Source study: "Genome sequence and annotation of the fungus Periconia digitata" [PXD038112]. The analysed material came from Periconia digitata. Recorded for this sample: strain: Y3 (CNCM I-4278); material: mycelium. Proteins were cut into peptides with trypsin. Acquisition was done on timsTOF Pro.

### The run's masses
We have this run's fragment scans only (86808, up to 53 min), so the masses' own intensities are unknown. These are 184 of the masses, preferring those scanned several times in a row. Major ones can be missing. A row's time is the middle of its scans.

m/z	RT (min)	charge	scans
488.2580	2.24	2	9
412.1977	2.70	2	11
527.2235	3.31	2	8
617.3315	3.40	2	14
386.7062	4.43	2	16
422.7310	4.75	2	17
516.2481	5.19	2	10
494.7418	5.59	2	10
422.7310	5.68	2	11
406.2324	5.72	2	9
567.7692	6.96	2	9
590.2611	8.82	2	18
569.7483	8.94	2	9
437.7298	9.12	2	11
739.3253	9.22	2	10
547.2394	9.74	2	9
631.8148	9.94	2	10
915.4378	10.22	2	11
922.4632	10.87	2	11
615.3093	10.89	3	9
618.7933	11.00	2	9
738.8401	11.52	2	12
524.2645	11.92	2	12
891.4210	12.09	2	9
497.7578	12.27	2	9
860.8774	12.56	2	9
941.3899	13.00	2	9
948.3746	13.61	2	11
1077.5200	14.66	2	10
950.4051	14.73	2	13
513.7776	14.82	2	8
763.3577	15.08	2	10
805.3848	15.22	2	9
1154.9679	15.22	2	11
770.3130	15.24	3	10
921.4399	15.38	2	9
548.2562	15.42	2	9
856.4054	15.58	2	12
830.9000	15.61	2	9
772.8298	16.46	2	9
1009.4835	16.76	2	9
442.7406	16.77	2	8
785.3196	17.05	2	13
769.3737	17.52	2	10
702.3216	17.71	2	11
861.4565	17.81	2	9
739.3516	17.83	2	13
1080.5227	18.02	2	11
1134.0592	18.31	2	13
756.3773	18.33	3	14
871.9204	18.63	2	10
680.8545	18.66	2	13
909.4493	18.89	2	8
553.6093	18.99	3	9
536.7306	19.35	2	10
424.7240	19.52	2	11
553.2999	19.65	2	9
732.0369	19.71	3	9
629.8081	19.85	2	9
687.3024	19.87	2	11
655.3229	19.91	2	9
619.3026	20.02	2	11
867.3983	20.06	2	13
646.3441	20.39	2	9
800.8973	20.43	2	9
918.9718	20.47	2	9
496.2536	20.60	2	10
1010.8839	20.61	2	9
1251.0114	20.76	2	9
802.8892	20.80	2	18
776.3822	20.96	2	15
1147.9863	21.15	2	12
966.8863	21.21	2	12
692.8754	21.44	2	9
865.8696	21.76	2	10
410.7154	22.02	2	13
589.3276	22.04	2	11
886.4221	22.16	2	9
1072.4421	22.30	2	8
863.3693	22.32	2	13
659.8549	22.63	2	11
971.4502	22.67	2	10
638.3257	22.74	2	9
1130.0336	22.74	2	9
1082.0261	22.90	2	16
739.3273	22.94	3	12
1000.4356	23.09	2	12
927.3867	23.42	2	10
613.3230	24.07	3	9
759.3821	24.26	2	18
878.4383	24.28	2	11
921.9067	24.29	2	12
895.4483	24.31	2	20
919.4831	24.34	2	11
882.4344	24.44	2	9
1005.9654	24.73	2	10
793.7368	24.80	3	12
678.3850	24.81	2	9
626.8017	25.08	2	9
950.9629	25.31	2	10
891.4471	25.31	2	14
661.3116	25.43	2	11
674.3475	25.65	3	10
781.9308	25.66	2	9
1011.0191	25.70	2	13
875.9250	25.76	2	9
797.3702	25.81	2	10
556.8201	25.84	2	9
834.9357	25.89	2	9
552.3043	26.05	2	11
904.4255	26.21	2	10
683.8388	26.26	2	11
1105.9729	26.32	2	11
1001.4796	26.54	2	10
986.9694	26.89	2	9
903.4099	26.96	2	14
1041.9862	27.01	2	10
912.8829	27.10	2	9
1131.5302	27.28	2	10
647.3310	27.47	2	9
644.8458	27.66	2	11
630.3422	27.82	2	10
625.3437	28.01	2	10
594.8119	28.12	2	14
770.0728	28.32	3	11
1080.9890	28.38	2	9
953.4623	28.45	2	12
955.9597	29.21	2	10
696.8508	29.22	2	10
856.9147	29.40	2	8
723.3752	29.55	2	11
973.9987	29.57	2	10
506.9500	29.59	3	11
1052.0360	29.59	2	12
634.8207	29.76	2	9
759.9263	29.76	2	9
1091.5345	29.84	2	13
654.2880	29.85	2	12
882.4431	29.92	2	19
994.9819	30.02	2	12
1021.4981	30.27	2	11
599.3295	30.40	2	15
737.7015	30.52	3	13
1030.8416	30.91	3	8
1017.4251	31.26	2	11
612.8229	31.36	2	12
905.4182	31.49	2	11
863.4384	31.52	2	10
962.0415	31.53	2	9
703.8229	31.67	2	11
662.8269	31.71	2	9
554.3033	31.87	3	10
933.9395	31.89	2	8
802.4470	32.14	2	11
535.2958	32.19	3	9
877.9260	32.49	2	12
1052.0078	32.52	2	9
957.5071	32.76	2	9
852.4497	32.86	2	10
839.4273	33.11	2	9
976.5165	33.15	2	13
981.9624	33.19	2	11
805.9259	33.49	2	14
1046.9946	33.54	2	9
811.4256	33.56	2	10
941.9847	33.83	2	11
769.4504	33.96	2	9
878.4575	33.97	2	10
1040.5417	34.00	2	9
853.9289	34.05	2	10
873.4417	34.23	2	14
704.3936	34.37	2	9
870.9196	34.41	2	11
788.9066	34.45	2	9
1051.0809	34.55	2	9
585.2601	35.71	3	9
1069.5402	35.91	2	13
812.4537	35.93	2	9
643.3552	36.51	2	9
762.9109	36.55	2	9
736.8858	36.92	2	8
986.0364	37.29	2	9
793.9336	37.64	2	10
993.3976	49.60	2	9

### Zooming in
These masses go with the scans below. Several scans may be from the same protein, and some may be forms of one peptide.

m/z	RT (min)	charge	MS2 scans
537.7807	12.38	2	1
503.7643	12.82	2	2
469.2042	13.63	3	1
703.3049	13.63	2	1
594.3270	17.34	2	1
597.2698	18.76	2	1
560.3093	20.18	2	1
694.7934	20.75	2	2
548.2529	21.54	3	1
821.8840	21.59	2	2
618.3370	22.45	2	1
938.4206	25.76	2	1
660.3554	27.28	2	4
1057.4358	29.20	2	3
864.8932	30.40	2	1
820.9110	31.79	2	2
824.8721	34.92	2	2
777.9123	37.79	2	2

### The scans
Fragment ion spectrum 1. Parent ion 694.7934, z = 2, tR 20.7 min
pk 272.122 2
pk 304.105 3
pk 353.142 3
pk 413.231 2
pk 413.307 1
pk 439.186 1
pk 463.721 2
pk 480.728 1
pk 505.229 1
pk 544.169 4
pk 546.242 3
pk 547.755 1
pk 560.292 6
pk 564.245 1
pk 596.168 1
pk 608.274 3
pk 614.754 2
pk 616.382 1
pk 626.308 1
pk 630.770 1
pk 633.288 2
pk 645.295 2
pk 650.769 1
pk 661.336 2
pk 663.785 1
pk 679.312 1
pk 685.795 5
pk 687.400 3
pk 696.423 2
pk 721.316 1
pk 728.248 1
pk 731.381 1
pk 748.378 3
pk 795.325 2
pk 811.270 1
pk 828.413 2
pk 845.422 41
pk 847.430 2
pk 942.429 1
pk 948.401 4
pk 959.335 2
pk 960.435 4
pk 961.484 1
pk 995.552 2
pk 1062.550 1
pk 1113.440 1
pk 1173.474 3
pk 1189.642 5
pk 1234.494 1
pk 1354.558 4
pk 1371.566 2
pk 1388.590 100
Candidates, best first:
  [-17.0265]-QEGMDPSTFHTR (0.99)
Protein: ABC transporter domain-containing protein (PDIGIT_LOCUS7084, A0A9W4UFN9)
Fragment annotation:
413.231: y3
480.728: y8++
544.169: b5
546.242: y9++
560.292: y4
630.770: y11-NH3++
661.336: y5
685.795: prec-H2O++
728.248: b7
748.378: y6
828.413: y7-NH3
845.422: y7
942.429: y8-H2O
959.335: b9-NH3
960.435: y8
1113.440: b10
1388.590: prec

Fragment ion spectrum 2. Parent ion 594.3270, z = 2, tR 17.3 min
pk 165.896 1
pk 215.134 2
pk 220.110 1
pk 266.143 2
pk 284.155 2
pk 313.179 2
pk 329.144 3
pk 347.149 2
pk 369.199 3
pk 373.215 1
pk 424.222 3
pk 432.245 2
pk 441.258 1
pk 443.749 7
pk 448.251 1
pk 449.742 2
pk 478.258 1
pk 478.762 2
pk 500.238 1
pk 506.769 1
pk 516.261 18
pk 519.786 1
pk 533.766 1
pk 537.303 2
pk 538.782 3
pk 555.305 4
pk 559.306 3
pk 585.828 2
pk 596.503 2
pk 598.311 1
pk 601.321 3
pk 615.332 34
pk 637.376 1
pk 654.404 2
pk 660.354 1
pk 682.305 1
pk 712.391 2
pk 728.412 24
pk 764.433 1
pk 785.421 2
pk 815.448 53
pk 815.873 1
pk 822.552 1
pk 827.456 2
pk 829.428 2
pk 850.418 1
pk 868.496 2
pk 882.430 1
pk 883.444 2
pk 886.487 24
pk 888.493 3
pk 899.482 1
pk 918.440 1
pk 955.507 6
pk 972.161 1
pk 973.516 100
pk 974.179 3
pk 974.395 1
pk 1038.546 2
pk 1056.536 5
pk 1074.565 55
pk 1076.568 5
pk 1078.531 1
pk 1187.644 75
Candidates, best first:
  ITSASLVFHGR (0.99)
Protein: ABC transporter domain-containing protein (PDIGIT_LOCUS7084, A0A9W4UFN9)
Fragment annotation:
284.155: b3-H2O
369.199: y3
443.749: y8++
478.258: y9-H2O++
478.762: b9++
516.261: y4
555.305: b6-H2O
598.311: y5-NH3
615.332: y5
728.412: y6
815.448: y7
886.487: y8
955.507: y9-H2O
973.516: y9
1074.565: y10
1187.644: prec

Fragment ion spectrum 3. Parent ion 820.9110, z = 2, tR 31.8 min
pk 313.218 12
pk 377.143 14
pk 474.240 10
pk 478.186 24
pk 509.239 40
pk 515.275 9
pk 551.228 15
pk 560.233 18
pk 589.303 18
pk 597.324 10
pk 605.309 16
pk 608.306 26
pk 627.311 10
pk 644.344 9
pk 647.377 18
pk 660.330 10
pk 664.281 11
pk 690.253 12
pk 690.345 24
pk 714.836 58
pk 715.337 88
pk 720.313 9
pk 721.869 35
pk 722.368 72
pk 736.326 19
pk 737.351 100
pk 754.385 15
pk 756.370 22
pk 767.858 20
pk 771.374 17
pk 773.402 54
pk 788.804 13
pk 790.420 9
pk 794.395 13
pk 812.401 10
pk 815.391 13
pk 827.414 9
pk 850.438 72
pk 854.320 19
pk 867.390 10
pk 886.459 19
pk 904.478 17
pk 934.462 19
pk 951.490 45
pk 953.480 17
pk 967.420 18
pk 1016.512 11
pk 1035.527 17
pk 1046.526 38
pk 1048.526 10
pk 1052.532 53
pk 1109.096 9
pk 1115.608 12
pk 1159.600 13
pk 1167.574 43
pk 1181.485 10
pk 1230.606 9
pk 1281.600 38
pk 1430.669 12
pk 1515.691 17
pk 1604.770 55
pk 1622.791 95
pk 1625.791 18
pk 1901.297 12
Candidates, best first:
  VLFNDTTIEVNYGR (0.99)
Protein: ABC transporter domain-containing protein (PDIGIT_LOCUS7084, A0A9W4UFN9)
Fragment annotation:
377.143: internal FND
509.239: y4
589.303: b5
608.306: y5
690.345: b6
714.836: y12++
715.337: y12++ 13C
737.351: y6
771.374: y13++
812.401: prec-NH3++
850.438: y7
886.459: b8-H2O
904.478: b8
934.462: y8-NH3
951.490: y8
1016.512: b9-NH3
1035.527: y9-NH3
1052.532: y9
1167.574: y10
1281.600: y11

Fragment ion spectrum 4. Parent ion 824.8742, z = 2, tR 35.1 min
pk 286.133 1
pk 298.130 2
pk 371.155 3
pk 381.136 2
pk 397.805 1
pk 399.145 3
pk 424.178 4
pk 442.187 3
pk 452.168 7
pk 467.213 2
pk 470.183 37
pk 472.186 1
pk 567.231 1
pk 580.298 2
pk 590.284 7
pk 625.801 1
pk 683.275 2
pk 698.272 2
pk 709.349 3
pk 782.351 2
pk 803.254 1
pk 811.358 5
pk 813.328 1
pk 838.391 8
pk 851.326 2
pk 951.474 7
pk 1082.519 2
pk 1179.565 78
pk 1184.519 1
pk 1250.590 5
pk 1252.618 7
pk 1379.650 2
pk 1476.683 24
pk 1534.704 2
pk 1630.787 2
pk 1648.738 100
Candidates, best first:
  DGPEAPMLEEIYER (0.99)
Protein: ABC transporter domain-containing protein (PDIGIT_LOCUS7084, A0A9W4UFN9)
Fragment annotation:
371.155: a4
381.136: b4-H2O
399.145: b4
442.187: a5
452.168: b5-H2O
467.213: y3
470.183: b5
567.231: b6
580.298: y4
590.284: y9++
625.801: y10++
698.272: b7
709.349: y5
811.358: b8
838.391: y6
951.474: y7
1082.519: y8
1179.565: y9
1250.590: y10
1379.650: y11
1476.683: y12
1648.738: prec

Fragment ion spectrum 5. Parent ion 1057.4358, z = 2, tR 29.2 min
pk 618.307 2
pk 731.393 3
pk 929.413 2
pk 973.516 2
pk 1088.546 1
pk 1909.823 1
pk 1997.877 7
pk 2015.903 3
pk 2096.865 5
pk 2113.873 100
Candidates, best first:
  ASS[+79.9663]VNGDDAEDLELNEEVK (0.55)
  AS[+79.9663]SVNGDDAEDLELNEEVK (0.25)
  other (0.20)
Protein: ABC transporter domain-containing protein (PDIGIT_LOCUS7084, A0A9W4UFN9), if the peptide is right
Fragment annotation (top candidate):
618.307: y5
731.393: y6
929.413: y17-H3PO4++
973.516: y8
1088.546: y9
2113.873: prec

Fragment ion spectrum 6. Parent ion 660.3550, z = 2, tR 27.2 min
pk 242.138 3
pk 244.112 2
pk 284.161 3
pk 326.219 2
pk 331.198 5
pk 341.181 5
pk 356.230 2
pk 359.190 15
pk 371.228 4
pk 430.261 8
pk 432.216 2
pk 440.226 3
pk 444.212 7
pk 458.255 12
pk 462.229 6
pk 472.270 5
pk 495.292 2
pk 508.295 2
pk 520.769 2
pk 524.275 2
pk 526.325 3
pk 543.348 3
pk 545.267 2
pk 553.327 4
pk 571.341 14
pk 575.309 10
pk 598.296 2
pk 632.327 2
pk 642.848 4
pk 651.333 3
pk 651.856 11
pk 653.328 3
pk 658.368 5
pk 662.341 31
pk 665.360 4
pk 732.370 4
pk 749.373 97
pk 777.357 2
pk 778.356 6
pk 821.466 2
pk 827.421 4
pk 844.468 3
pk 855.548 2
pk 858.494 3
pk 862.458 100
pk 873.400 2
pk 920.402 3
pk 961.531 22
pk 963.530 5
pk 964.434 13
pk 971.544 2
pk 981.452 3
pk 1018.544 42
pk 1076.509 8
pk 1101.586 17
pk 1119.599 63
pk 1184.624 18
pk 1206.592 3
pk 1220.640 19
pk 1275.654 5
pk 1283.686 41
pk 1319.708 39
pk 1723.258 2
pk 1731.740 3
Candidates, best first:
  VTTGVLSSLEASR (0.99)
Protein: ABC transporter domain-containing protein (PDIGIT_LOCUS7084, A0A9W4UFN9)
Fragment annotation:
284.161: b3-H2O
331.198: a4
341.181: b4-H2O
359.190: b4
371.228: internal TGVL
430.261: a5
444.212: y4-H2O
458.255: b5
462.229: y4
543.348: a6
553.327: b6-H2O
571.341: b6
575.309: y5
658.368: b7
662.341: y6
749.373: y7
858.494: b9
862.458: y8
961.531: y9
1018.544: y10
1101.586: y11-H2O
1119.599: y11
1220.640: y12
1319.708: prec

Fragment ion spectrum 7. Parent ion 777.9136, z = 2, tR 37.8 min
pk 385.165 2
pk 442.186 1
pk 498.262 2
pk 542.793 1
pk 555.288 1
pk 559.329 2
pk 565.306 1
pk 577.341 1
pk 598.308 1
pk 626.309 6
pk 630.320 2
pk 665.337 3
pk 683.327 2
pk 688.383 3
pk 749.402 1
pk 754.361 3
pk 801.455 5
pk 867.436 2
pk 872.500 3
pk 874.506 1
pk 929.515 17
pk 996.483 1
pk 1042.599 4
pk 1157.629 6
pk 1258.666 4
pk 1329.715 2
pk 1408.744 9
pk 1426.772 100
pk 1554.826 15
Candidates, best first:
  GAPATDLGALEWVVR (0.99)
Protein: ABC transporter domain-containing protein (PDIGIT_LOCUS7084, A0A9W4UFN9)
Fragment annotation:
559.329: y4
626.309: b7
665.337: b8-H2O
683.327: b8
688.383: y5
749.402: y14++
754.361: b9
801.455: y6
867.436: b10
872.500: y7
929.515: y8
996.483: b11
1042.599: y9
1157.629: y10
1258.666: y11
1329.715: y12
1408.744: y13-H2O
1426.772: y13
1554.826: prec

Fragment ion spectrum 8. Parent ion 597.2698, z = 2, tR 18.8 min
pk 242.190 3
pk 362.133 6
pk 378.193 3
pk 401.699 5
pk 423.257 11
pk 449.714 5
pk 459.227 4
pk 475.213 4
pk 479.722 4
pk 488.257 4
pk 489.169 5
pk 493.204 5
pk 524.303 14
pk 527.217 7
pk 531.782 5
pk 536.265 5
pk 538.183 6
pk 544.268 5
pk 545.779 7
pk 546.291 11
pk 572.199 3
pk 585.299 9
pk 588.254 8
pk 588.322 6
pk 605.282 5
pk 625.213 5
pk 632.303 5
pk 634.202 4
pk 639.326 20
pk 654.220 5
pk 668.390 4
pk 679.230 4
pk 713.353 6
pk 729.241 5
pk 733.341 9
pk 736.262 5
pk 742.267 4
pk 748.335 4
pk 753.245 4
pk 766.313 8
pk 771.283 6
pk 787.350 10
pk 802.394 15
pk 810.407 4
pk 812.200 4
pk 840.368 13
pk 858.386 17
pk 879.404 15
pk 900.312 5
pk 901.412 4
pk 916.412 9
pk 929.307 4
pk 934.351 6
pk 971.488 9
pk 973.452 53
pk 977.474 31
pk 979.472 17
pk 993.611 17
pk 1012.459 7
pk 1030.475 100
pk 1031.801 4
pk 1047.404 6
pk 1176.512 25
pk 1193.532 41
Candidates, best first:
  YGGNYDTYIK (0.99)
Protein: ABC transporter domain-containing protein (PDIGIT_LOCUS7084, A0A9W4UFN9)
Fragment annotation:
401.699: y6++
423.257: y3
449.714: y7-H2O++
524.303: y4
538.183: b5-NH3
639.326: y5
771.283: b7
802.394: y6
934.351: b8
973.452: y8
1012.459: y9-H2O
1030.475: y9
1193.532: prec

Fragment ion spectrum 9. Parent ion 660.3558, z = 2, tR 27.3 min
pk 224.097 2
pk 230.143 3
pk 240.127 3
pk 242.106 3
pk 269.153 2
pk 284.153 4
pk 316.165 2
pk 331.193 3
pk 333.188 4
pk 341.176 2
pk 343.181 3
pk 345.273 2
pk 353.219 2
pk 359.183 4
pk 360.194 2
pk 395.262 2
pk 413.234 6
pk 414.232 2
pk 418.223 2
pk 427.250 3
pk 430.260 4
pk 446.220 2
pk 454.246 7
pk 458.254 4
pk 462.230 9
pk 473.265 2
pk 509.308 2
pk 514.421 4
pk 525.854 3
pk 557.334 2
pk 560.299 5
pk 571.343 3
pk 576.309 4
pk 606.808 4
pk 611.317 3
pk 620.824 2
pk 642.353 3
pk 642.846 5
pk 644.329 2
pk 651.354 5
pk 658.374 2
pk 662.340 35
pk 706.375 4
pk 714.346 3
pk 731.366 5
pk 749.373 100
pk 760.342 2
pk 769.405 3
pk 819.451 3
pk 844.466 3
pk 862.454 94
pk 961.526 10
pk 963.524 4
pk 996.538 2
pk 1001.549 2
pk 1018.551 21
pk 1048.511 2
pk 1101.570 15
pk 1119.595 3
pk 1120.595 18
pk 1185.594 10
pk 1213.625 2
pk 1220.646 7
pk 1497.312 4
Same precursor as scan 6 and at about the same time. The peaks in common include that scan's y4, y6, y7, y8, y9, y10, y11 and y12.
Candidates, best first:
  VTTGVLSSLEASR (0.99)
Protein: ABC transporter domain-containing protein (PDIGIT_LOCUS7084, A0A9W4UFN9)
Fragment annotation:
316.165: y3-NH3
333.188: y3
341.176: b4-H2O
458.254: b5
462.230: y4
560.299: y11++
571.343: b6
644.329: y6-H2O
651.354: prec-H2O++
658.374: b7
662.340: y6
731.366: y7-H2O
749.373: y7
862.454: y8
961.526: y9
1018.551: y10
1101.570: y11-H2O
1119.595: y11
1220.646: y12

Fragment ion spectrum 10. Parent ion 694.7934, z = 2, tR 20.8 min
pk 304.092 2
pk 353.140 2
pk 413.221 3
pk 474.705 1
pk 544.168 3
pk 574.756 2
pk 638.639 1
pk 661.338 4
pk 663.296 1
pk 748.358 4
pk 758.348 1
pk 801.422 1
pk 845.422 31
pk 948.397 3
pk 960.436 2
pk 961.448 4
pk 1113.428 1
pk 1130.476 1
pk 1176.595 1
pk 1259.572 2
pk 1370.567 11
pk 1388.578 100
Same precursor as scan 1 and at about the same time. Recurring here: scan 1's b5, b10, y3, y5, y7 and y8.
Candidates, best first:
  [-17.0265]-QEGMDPSTFHTR (0.99)
Protein: ABC transporter domain-containing protein (PDIGIT_LOCUS7084, A0A9W4UFN9)
Fragment annotation:
304.092: internal GMD
413.221: y3
544.168: b5
574.756: y10++
661.338: y5
748.358: y6
845.422: y7
960.436: y8
1113.428: b10
1388.578: prec

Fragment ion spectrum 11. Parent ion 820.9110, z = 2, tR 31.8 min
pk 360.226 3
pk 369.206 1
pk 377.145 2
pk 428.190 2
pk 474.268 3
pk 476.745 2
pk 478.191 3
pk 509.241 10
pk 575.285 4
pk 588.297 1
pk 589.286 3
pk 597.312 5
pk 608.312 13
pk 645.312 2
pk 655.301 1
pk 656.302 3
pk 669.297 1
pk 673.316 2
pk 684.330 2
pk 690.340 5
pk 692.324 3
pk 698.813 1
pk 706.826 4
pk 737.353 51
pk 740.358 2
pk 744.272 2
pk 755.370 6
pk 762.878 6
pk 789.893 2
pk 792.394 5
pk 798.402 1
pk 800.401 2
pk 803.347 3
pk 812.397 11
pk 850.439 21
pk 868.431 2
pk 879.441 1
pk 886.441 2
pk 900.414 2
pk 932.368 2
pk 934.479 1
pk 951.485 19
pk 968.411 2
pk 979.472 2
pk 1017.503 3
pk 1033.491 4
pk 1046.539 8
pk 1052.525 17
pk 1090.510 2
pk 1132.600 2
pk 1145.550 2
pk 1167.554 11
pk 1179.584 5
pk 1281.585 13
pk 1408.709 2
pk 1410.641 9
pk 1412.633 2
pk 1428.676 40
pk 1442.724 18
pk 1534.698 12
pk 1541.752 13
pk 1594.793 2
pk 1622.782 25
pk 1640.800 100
The same precursor as scan 3 and at about the same time. Shared peaks include that scan's y4, y5, y6, y7, y8, y9, y10 and y11.
Candidates, best first:
  VLFNDTTIEVNYGR (0.99)
Protein: ABC transporter domain-containing protein (PDIGIT_LOCUS7084, A0A9W4UFN9)
Fragment annotation:
360.226: b3
377.145: internal FND
474.268: b4
478.191: internal FNDT
509.241: y4
575.285: y10-H2O++
589.286: b5
608.312: y5
673.316: b6-NH3
690.340: b6
737.353: y6
812.397: prec-NH3++
850.439: y7
951.485: y8
1052.525: y9
1167.554: y10
1281.585: y11
1410.641: y12-H2O
1428.676: y12
1541.752: y13

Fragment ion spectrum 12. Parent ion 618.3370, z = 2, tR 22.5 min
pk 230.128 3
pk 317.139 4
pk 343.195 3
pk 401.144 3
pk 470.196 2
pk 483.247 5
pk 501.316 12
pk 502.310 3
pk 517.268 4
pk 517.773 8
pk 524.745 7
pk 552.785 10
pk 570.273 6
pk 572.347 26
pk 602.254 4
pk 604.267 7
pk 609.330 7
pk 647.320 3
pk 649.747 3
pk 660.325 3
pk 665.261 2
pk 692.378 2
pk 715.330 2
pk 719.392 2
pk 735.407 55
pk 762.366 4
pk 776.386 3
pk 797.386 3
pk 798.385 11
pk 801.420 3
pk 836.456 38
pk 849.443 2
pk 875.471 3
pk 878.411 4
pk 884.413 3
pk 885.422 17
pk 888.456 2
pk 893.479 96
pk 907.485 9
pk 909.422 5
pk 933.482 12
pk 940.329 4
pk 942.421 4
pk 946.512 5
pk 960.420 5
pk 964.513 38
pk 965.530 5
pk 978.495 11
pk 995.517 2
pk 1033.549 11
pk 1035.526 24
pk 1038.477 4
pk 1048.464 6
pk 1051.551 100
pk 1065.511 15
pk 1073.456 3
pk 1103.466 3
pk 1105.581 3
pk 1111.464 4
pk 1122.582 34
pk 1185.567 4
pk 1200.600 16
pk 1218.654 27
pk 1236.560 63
Candidates, best first:
  IASAGTYANLVR (0.99)
Protein: ABC transporter domain-containing protein (PDIGIT_LOCUS7084, A0A9W4UFN9)
Fragment annotation:
343.195: b4
501.316: y4
517.268: y10-H2O++
552.785: y11-H2O++
572.347: y5
609.330: prec-H2O++
735.407: y6
836.456: y7
875.471: y8-H2O
893.479: y8
946.512: y9-H2O
964.513: y9
1051.551: y10
1122.582: y11

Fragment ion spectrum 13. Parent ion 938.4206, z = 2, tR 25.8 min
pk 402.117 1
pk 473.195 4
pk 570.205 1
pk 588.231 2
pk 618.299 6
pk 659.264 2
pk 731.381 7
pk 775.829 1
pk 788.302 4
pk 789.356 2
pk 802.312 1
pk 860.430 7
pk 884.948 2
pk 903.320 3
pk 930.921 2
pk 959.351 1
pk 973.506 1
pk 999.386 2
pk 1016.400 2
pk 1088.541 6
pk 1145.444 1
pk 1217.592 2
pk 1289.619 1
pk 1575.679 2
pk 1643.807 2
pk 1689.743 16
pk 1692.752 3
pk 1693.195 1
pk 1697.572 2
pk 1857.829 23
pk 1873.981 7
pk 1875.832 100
Candidates, best first:
  SVNGDDAEDLELNEEVK (0.99)
Protein: ABC transporter domain-containing protein (PDIGIT_LOCUS7084, A0A9W4UFN9)
Fragment annotation:
473.195: b5
570.205: b6-H2O
588.231: b6
618.299: y5
659.264: b7
731.381: y6
788.302: b8
860.430: y7
903.320: b9
973.506: y8
999.386: b10-NH3
1016.400: b10
1088.541: y9
1145.444: b11
1217.592: y10
1575.679: y14
1689.743: y15
1875.832: prec

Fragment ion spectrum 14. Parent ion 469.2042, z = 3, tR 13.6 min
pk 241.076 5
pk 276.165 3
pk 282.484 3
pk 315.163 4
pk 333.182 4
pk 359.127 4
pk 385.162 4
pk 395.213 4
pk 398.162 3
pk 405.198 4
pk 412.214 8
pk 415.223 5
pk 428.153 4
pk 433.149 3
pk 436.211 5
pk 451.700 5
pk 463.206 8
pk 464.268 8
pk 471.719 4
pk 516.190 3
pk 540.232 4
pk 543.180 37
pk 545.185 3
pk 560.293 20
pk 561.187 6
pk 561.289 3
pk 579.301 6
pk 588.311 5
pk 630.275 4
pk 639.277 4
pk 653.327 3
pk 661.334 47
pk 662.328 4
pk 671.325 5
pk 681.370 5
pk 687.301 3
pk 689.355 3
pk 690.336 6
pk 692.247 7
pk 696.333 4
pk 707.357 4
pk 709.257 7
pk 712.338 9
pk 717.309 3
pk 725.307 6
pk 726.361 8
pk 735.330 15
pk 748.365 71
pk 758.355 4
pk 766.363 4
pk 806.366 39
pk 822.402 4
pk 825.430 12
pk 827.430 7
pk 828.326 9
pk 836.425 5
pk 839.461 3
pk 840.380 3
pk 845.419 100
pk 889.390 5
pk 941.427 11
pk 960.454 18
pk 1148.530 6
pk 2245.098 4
Relative to scan 1, the neutral mass is about 17.02 Da heavier. Recurring here: scan 1's y4, y5, y6, y7 and y8. Shifted by that mass: scan 1's b5 to 561.187.
Candidates, best first:
  QEGMDPSTFHTR (0.99)
Protein: ABC transporter domain-containing protein (PDIGIT_LOCUS7084, A0A9W4UFN9)
Fragment annotation:
241.076: b2-NH3
276.165: y2
395.213: y3-H2O
428.153: b4-H2O
463.206: prec-H2O+++
471.719: y8-H2O++
543.180: b5-H2O
560.293: y4
561.187: b5
630.275: y11-H2O++
639.277: y11++
661.334: y5
748.365: y6
828.326: b8-H2O
845.419: y7
960.454: y8

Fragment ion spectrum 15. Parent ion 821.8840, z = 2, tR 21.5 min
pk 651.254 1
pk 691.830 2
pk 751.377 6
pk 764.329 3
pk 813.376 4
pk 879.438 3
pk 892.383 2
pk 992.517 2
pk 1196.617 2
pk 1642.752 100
Candidates, best first:
  MEADGFIQPVHQDR (0.90)
Protein: ABC transporter domain-containing protein (PDIGIT_LOCUS7084, A0A9W4UFN9)
Fragment annotation:
651.254: b6
751.377: y6
764.329: b7
813.376: prec-NH3++
879.438: y7
892.383: b8
992.517: y8
1196.617: y10
1642.752: prec

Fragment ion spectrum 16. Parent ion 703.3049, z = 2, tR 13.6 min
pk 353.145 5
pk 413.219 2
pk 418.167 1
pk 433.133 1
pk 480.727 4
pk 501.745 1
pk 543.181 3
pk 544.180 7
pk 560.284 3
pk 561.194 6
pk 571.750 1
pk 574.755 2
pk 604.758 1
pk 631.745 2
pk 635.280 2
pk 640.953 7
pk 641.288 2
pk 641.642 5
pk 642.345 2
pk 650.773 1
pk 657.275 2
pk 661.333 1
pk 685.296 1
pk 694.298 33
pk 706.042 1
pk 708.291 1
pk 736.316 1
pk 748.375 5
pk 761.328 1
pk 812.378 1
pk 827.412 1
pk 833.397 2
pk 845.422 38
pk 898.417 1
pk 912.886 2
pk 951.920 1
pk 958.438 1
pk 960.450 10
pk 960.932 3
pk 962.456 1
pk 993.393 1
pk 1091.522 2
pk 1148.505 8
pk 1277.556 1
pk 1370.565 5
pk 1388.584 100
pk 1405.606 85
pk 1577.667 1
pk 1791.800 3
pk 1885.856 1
The same neutral mass as scan 14, in a different charge state and at about the same time. Shared peaks include scan 14's b5, y4, y5, y6, y7 and y8.
Candidates, best first:
  QEGMDPSTFHTR (0.99)
Protein: ABC transporter domain-containing protein (PDIGIT_LOCUS7084, A0A9W4UFN9)
Fragment annotation:
413.219: y3
433.133: internal EGMD
480.727: y8++
543.181: b5-H2O
544.180: b5-NH3
560.284: y4
561.194: b5
574.755: y10++
661.333: y5
694.298: prec-H2O++
748.375: y6
827.412: y7-H2O
845.422: y7
960.450: y8
993.393: b9
1148.505: y10
1277.556: y11
1405.606: prec

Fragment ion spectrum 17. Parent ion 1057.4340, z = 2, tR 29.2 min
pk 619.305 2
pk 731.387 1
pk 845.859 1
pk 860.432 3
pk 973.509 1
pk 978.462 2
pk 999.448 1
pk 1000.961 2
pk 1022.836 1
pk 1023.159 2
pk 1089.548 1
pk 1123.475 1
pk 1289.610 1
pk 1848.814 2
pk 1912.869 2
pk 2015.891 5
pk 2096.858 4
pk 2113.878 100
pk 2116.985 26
Candidates, best first:
  ASS[+79.9663]VNGDDAEDLELNEEVK (0.25)
  AS[+79.9663]SVNGDDAEDLELNEEVK (0.25)
  other (0.50)
Protein: ABC transporter domain-containing protein (PDIGIT_LOCUS7084, A0A9W4UFN9), if the peptide is right
Fragment annotation (top candidate):
731.387: y6
860.432: y7
973.509: y8
2113.878: prec

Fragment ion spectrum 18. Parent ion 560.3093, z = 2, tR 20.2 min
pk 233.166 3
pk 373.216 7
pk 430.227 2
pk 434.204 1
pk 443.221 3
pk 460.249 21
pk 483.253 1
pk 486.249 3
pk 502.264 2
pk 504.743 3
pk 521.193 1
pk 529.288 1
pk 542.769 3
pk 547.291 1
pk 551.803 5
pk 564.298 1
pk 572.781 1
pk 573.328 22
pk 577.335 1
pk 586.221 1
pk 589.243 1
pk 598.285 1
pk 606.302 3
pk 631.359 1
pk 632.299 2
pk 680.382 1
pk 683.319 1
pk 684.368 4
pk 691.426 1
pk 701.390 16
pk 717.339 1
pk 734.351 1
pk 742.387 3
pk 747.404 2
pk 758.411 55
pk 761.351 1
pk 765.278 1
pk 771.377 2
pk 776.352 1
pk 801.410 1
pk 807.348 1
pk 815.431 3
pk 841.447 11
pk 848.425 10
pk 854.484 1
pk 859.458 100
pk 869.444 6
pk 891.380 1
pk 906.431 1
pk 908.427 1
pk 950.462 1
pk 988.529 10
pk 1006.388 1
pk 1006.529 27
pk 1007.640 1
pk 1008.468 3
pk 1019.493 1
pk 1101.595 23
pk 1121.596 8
Candidates, best first:
  IFTGQLSPTR (0.99)
Protein: ABC transporter domain-containing protein (PDIGIT_LOCUS7084, A0A9W4UFN9)
Fragment annotation:
233.166: a2
373.216: y3
430.227: y8++
434.204: internal FTGQ
443.221: y4-NH3
460.249: y4
547.291: b5
551.803: prec-NH3++
573.328: y5
684.368: y6-NH3
701.390: y6
747.404: b7
758.411: y7
841.447: y8-H2O
859.458: y8
988.529: y9-H2O
1006.529: y9

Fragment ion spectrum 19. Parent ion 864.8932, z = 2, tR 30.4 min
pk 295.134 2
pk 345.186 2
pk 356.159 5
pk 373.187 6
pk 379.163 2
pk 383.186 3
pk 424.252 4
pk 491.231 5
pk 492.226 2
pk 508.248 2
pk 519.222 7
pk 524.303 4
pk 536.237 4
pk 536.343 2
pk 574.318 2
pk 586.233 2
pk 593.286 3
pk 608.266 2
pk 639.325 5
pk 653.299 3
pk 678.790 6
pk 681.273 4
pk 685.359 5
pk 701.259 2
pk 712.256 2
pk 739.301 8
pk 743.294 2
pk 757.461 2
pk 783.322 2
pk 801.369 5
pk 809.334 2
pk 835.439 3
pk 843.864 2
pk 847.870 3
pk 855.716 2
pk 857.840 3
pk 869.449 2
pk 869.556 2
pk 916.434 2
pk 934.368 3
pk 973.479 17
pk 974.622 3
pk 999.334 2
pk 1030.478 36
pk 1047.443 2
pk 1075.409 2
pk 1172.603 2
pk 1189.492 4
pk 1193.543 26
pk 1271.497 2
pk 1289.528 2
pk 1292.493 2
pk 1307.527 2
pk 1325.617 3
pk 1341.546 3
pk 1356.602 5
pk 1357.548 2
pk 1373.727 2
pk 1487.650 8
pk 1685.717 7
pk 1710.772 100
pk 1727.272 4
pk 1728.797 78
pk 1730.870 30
Relative to scan 8, this peptide measures about 535.25 Da heavier. The peaks in common include that scan's y4, y5 and y9.
Candidates, best first:
  QLMYYGGNYDTYIK (0.99)
Protein: ABC transporter domain-containing protein (PDIGIT_LOCUS7084, A0A9W4UFN9)
Fragment annotation:
356.159: b3-NH3
373.187: b3
519.222: b4-NH3
524.303: y4
639.325: y5
739.301: b6-NH3
916.434: y7
1030.478: y9
1193.543: y10
1289.528: b11-NH3
1356.602: y11
1487.650: y12

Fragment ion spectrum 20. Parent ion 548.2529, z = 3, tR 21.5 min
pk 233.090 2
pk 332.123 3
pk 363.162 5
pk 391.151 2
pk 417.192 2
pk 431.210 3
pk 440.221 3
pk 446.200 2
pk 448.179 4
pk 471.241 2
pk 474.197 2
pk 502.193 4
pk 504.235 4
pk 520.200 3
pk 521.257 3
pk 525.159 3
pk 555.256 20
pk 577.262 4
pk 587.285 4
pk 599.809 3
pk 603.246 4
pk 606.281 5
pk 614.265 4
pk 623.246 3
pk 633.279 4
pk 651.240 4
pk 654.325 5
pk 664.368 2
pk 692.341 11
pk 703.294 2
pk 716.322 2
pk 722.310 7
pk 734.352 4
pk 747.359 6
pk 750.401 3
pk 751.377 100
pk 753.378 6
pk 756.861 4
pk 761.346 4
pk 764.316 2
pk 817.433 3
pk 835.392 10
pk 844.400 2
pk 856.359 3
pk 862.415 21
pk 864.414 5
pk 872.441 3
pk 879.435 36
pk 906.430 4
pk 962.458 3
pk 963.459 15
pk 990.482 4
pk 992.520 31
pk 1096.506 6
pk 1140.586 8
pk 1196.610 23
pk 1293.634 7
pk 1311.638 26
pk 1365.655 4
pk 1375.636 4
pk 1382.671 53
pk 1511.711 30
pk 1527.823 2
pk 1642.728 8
Same neutral mass as scan 15, at another charge and at about the same time. The peaks in common include scan 15's b6, b7, y6, y7, y8 and y10.
Candidates, best first:
  MEADGFIQPVHQDR (0.99)
Protein: ABC transporter domain-containing protein (PDIGIT_LOCUS7084, A0A9W4UFN9)
Fragment annotation:
233.090: a2
332.123: b3
431.210: y7-H2O++
440.221: y7++
555.256: y4
623.246: a6
651.240: b6
654.325: y5
734.352: y6-NH3
747.359: y13-H2O++
751.377: y6
764.316: b7
862.415: y7-NH3
879.435: y7
992.520: y8
1196.610: y10
1293.634: y11-H2O
1311.638: y11
1365.655: y12-NH3
1382.671: y12
1511.711: y13

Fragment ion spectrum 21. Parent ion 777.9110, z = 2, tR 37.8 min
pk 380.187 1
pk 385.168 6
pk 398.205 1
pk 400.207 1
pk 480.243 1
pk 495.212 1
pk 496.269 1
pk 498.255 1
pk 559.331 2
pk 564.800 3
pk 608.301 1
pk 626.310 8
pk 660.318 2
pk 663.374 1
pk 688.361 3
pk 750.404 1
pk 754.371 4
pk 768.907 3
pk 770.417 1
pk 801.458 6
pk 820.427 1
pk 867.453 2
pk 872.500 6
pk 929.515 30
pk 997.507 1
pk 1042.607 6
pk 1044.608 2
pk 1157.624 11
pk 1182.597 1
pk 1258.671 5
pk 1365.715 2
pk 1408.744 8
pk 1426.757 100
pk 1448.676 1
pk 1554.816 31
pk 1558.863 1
The same precursor as scan 7 and at about the same time. The peaks in common include that scan's y4, y6, y7, y8, y9, y10, y11 and y13.
Candidates, best first:
  GAPATDLGALEWVVR (0.99)
Protein: ABC transporter domain-containing protein (PDIGIT_LOCUS7084, A0A9W4UFN9)
Fragment annotation:
380.187: b5-H2O
385.168: internal PATD
398.205: b5
495.212: b6-H2O
498.255: internal PATDL
559.331: y4
608.301: b7-H2O
626.310: b7
754.371: b9
768.907: prec-H2O++
801.458: y6
867.453: b10
872.500: y7
929.515: y8
1042.607: y9
1157.624: y10
1258.671: y11
1408.744: y13-H2O
1426.757: y13
1554.816: prec

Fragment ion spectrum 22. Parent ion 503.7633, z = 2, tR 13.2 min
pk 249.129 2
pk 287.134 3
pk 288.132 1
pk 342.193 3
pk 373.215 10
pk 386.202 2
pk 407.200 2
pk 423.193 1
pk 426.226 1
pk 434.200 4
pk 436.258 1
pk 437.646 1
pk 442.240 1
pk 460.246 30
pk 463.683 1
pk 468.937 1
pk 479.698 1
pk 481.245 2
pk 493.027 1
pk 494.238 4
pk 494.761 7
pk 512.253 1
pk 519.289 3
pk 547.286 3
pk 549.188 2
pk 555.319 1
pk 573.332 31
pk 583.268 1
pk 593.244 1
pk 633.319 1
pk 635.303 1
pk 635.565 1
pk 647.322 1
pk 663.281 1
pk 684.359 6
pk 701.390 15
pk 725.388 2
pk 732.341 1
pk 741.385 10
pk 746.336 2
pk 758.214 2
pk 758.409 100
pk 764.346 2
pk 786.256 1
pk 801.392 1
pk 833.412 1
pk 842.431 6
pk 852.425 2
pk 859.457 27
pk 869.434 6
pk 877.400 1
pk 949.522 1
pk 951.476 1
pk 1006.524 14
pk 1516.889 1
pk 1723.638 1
Against scan 18, this peptide measures about 113.09 Da lighter. Shared peaks include that scan's y3, y4, y5, y6, y7 and y8. Shifted by that mass: scan 18's b5 to 434.200 (b4 here).
Candidates, best first:
  FTGQLSPTR (0.99)
Protein: ABC transporter domain-containing protein (PDIGIT_LOCUS7084, A0A9W4UFN9)
Fragment annotation:
287.134: internal TGQ
288.132: b3-H2O
342.193: y6-H2O++
373.215: y3
386.202: internal GQLS
434.200: b4
442.240: y4-H2O
460.246: y4
494.761: prec-H2O++
519.289: a5
547.286: b5
555.319: y5-H2O
573.332: y5
684.359: y6-NH3
701.390: y6
741.385: y7-NH3
758.409: y7
842.431: y8-NH3
859.457: y8
1006.524: prec

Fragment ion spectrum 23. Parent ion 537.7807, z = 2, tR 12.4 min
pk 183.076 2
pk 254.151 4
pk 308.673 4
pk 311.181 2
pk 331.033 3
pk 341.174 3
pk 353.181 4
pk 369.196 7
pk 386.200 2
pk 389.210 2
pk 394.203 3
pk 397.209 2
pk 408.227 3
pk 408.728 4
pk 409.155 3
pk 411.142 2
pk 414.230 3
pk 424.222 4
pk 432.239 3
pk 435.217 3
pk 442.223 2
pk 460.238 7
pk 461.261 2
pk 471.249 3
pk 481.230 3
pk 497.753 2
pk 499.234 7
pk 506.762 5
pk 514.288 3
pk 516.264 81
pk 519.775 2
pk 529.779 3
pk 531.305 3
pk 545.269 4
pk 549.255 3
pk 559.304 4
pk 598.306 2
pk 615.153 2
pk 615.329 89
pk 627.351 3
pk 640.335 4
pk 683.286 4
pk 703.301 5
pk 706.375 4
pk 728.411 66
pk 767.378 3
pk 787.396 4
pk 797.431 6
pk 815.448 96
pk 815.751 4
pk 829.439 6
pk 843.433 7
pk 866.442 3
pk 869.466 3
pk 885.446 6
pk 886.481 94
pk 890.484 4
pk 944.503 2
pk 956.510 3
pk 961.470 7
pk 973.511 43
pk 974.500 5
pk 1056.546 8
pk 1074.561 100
Relative to scan 2, the neutral mass is about 113.09 Da lighter. The peaks in common include scan 2's y3, y4, y5, y6, y7, y8 and y9.
Candidates, best first:
  TSASLVFHGR (0.99)
Protein: ABC transporter domain-containing protein (PDIGIT_LOCUS7084, A0A9W4UFN9)
Fragment annotation:
369.196: y3
408.227: y7++
432.239: a5
442.223: b5-H2O
460.238: b5
499.234: y4-NH3
516.264: y4
559.304: b6
598.306: y5-NH3
615.329: y5
706.375: b7
728.411: y6
797.431: y7-H2O
815.448: y7
843.433: b8
869.466: y8-NH3
886.481: y8
973.511: y9
1074.561: prec

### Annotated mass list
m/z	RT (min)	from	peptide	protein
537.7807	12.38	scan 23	TSASLVFHGR	ABC transporter domain-containing protein (A0A9W4UFN9)
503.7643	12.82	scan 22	FTGQLSPTR	ABC transporter domain-containing protein (A0A9W4UFN9)
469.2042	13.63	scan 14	QEGMDPSTFHTR	ABC transporter domain-containing protein (A0A9W4UFN9)
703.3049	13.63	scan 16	QEGMDPSTFHTR	ABC transporter domain-containing protein (A0A9W4UFN9)
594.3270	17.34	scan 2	ITSASLVFHGR	ABC transporter domain-containing protein (A0A9W4UFN9)
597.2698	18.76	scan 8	YGGNYDTYIK	ABC transporter domain-containing protein (A0A9W4UFN9)
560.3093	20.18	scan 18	IFTGQLSPTR	ABC transporter domain-containing protein (A0A9W4UFN9)
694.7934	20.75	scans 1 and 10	[-17.0265]-QEGMDPSTFHTR	ABC transporter domain-containing protein (A0A9W4UFN9)
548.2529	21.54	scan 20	MEADGFIQPVHQDR	ABC transporter domain-containing protein (A0A9W4UFN9)
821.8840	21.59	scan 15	MEADGFIQPVHQDR	ABC transporter domain-containing protein (A0A9W4UFN9)
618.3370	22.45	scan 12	IASAGTYANLVR	ABC transporter domain-containing protein (A0A9W4UFN9)
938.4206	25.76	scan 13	SVNGDDAEDLELNEEVK	ABC transporter domain-containing protein (A0A9W4UFN9)
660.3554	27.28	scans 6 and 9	VTTGVLSSLEASR	ABC transporter domain-containing protein (A0A9W4UFN9)
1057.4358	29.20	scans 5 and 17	ASS[+79.9663]VNGDDAEDLELNEEVK (uncertain)	ABC transporter domain-containing protein (A0A9W4UFN9), if the peptide is right
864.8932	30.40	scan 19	QLMYYGGNYDTYIK	ABC transporter domain-containing protein (A0A9W4UFN9)
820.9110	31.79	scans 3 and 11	VLFNDTTIEVNYGR	ABC transporter domain-containing protein (A0A9W4UFN9)
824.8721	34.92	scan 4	DGPEAPMLEEIYER	ABC transporter domain-containing protein (A0A9W4UFN9)
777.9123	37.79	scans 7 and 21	GAPATDLGALEWVVR	ABC transporter domain-containing protein (A0A9W4UFN9)

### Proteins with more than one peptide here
- Scans 1, 2, 3, 4, 6, 7, 8, 9, 10, 11, 12, 13, 14, 15, 16, 18, 19, 20, 21, 22 and 23: 14 peptides of ABC transporter domain-containing protein (PDIGIT_LOCUS7084, A0A9W4UFN9). These scans cover residues 42-58, 73-85, 89-113, 151-165, 185-210, 305-318, 345-356, 368-381 and 445-454 of its 619 residues. Scans 5 and 17 may belong here too.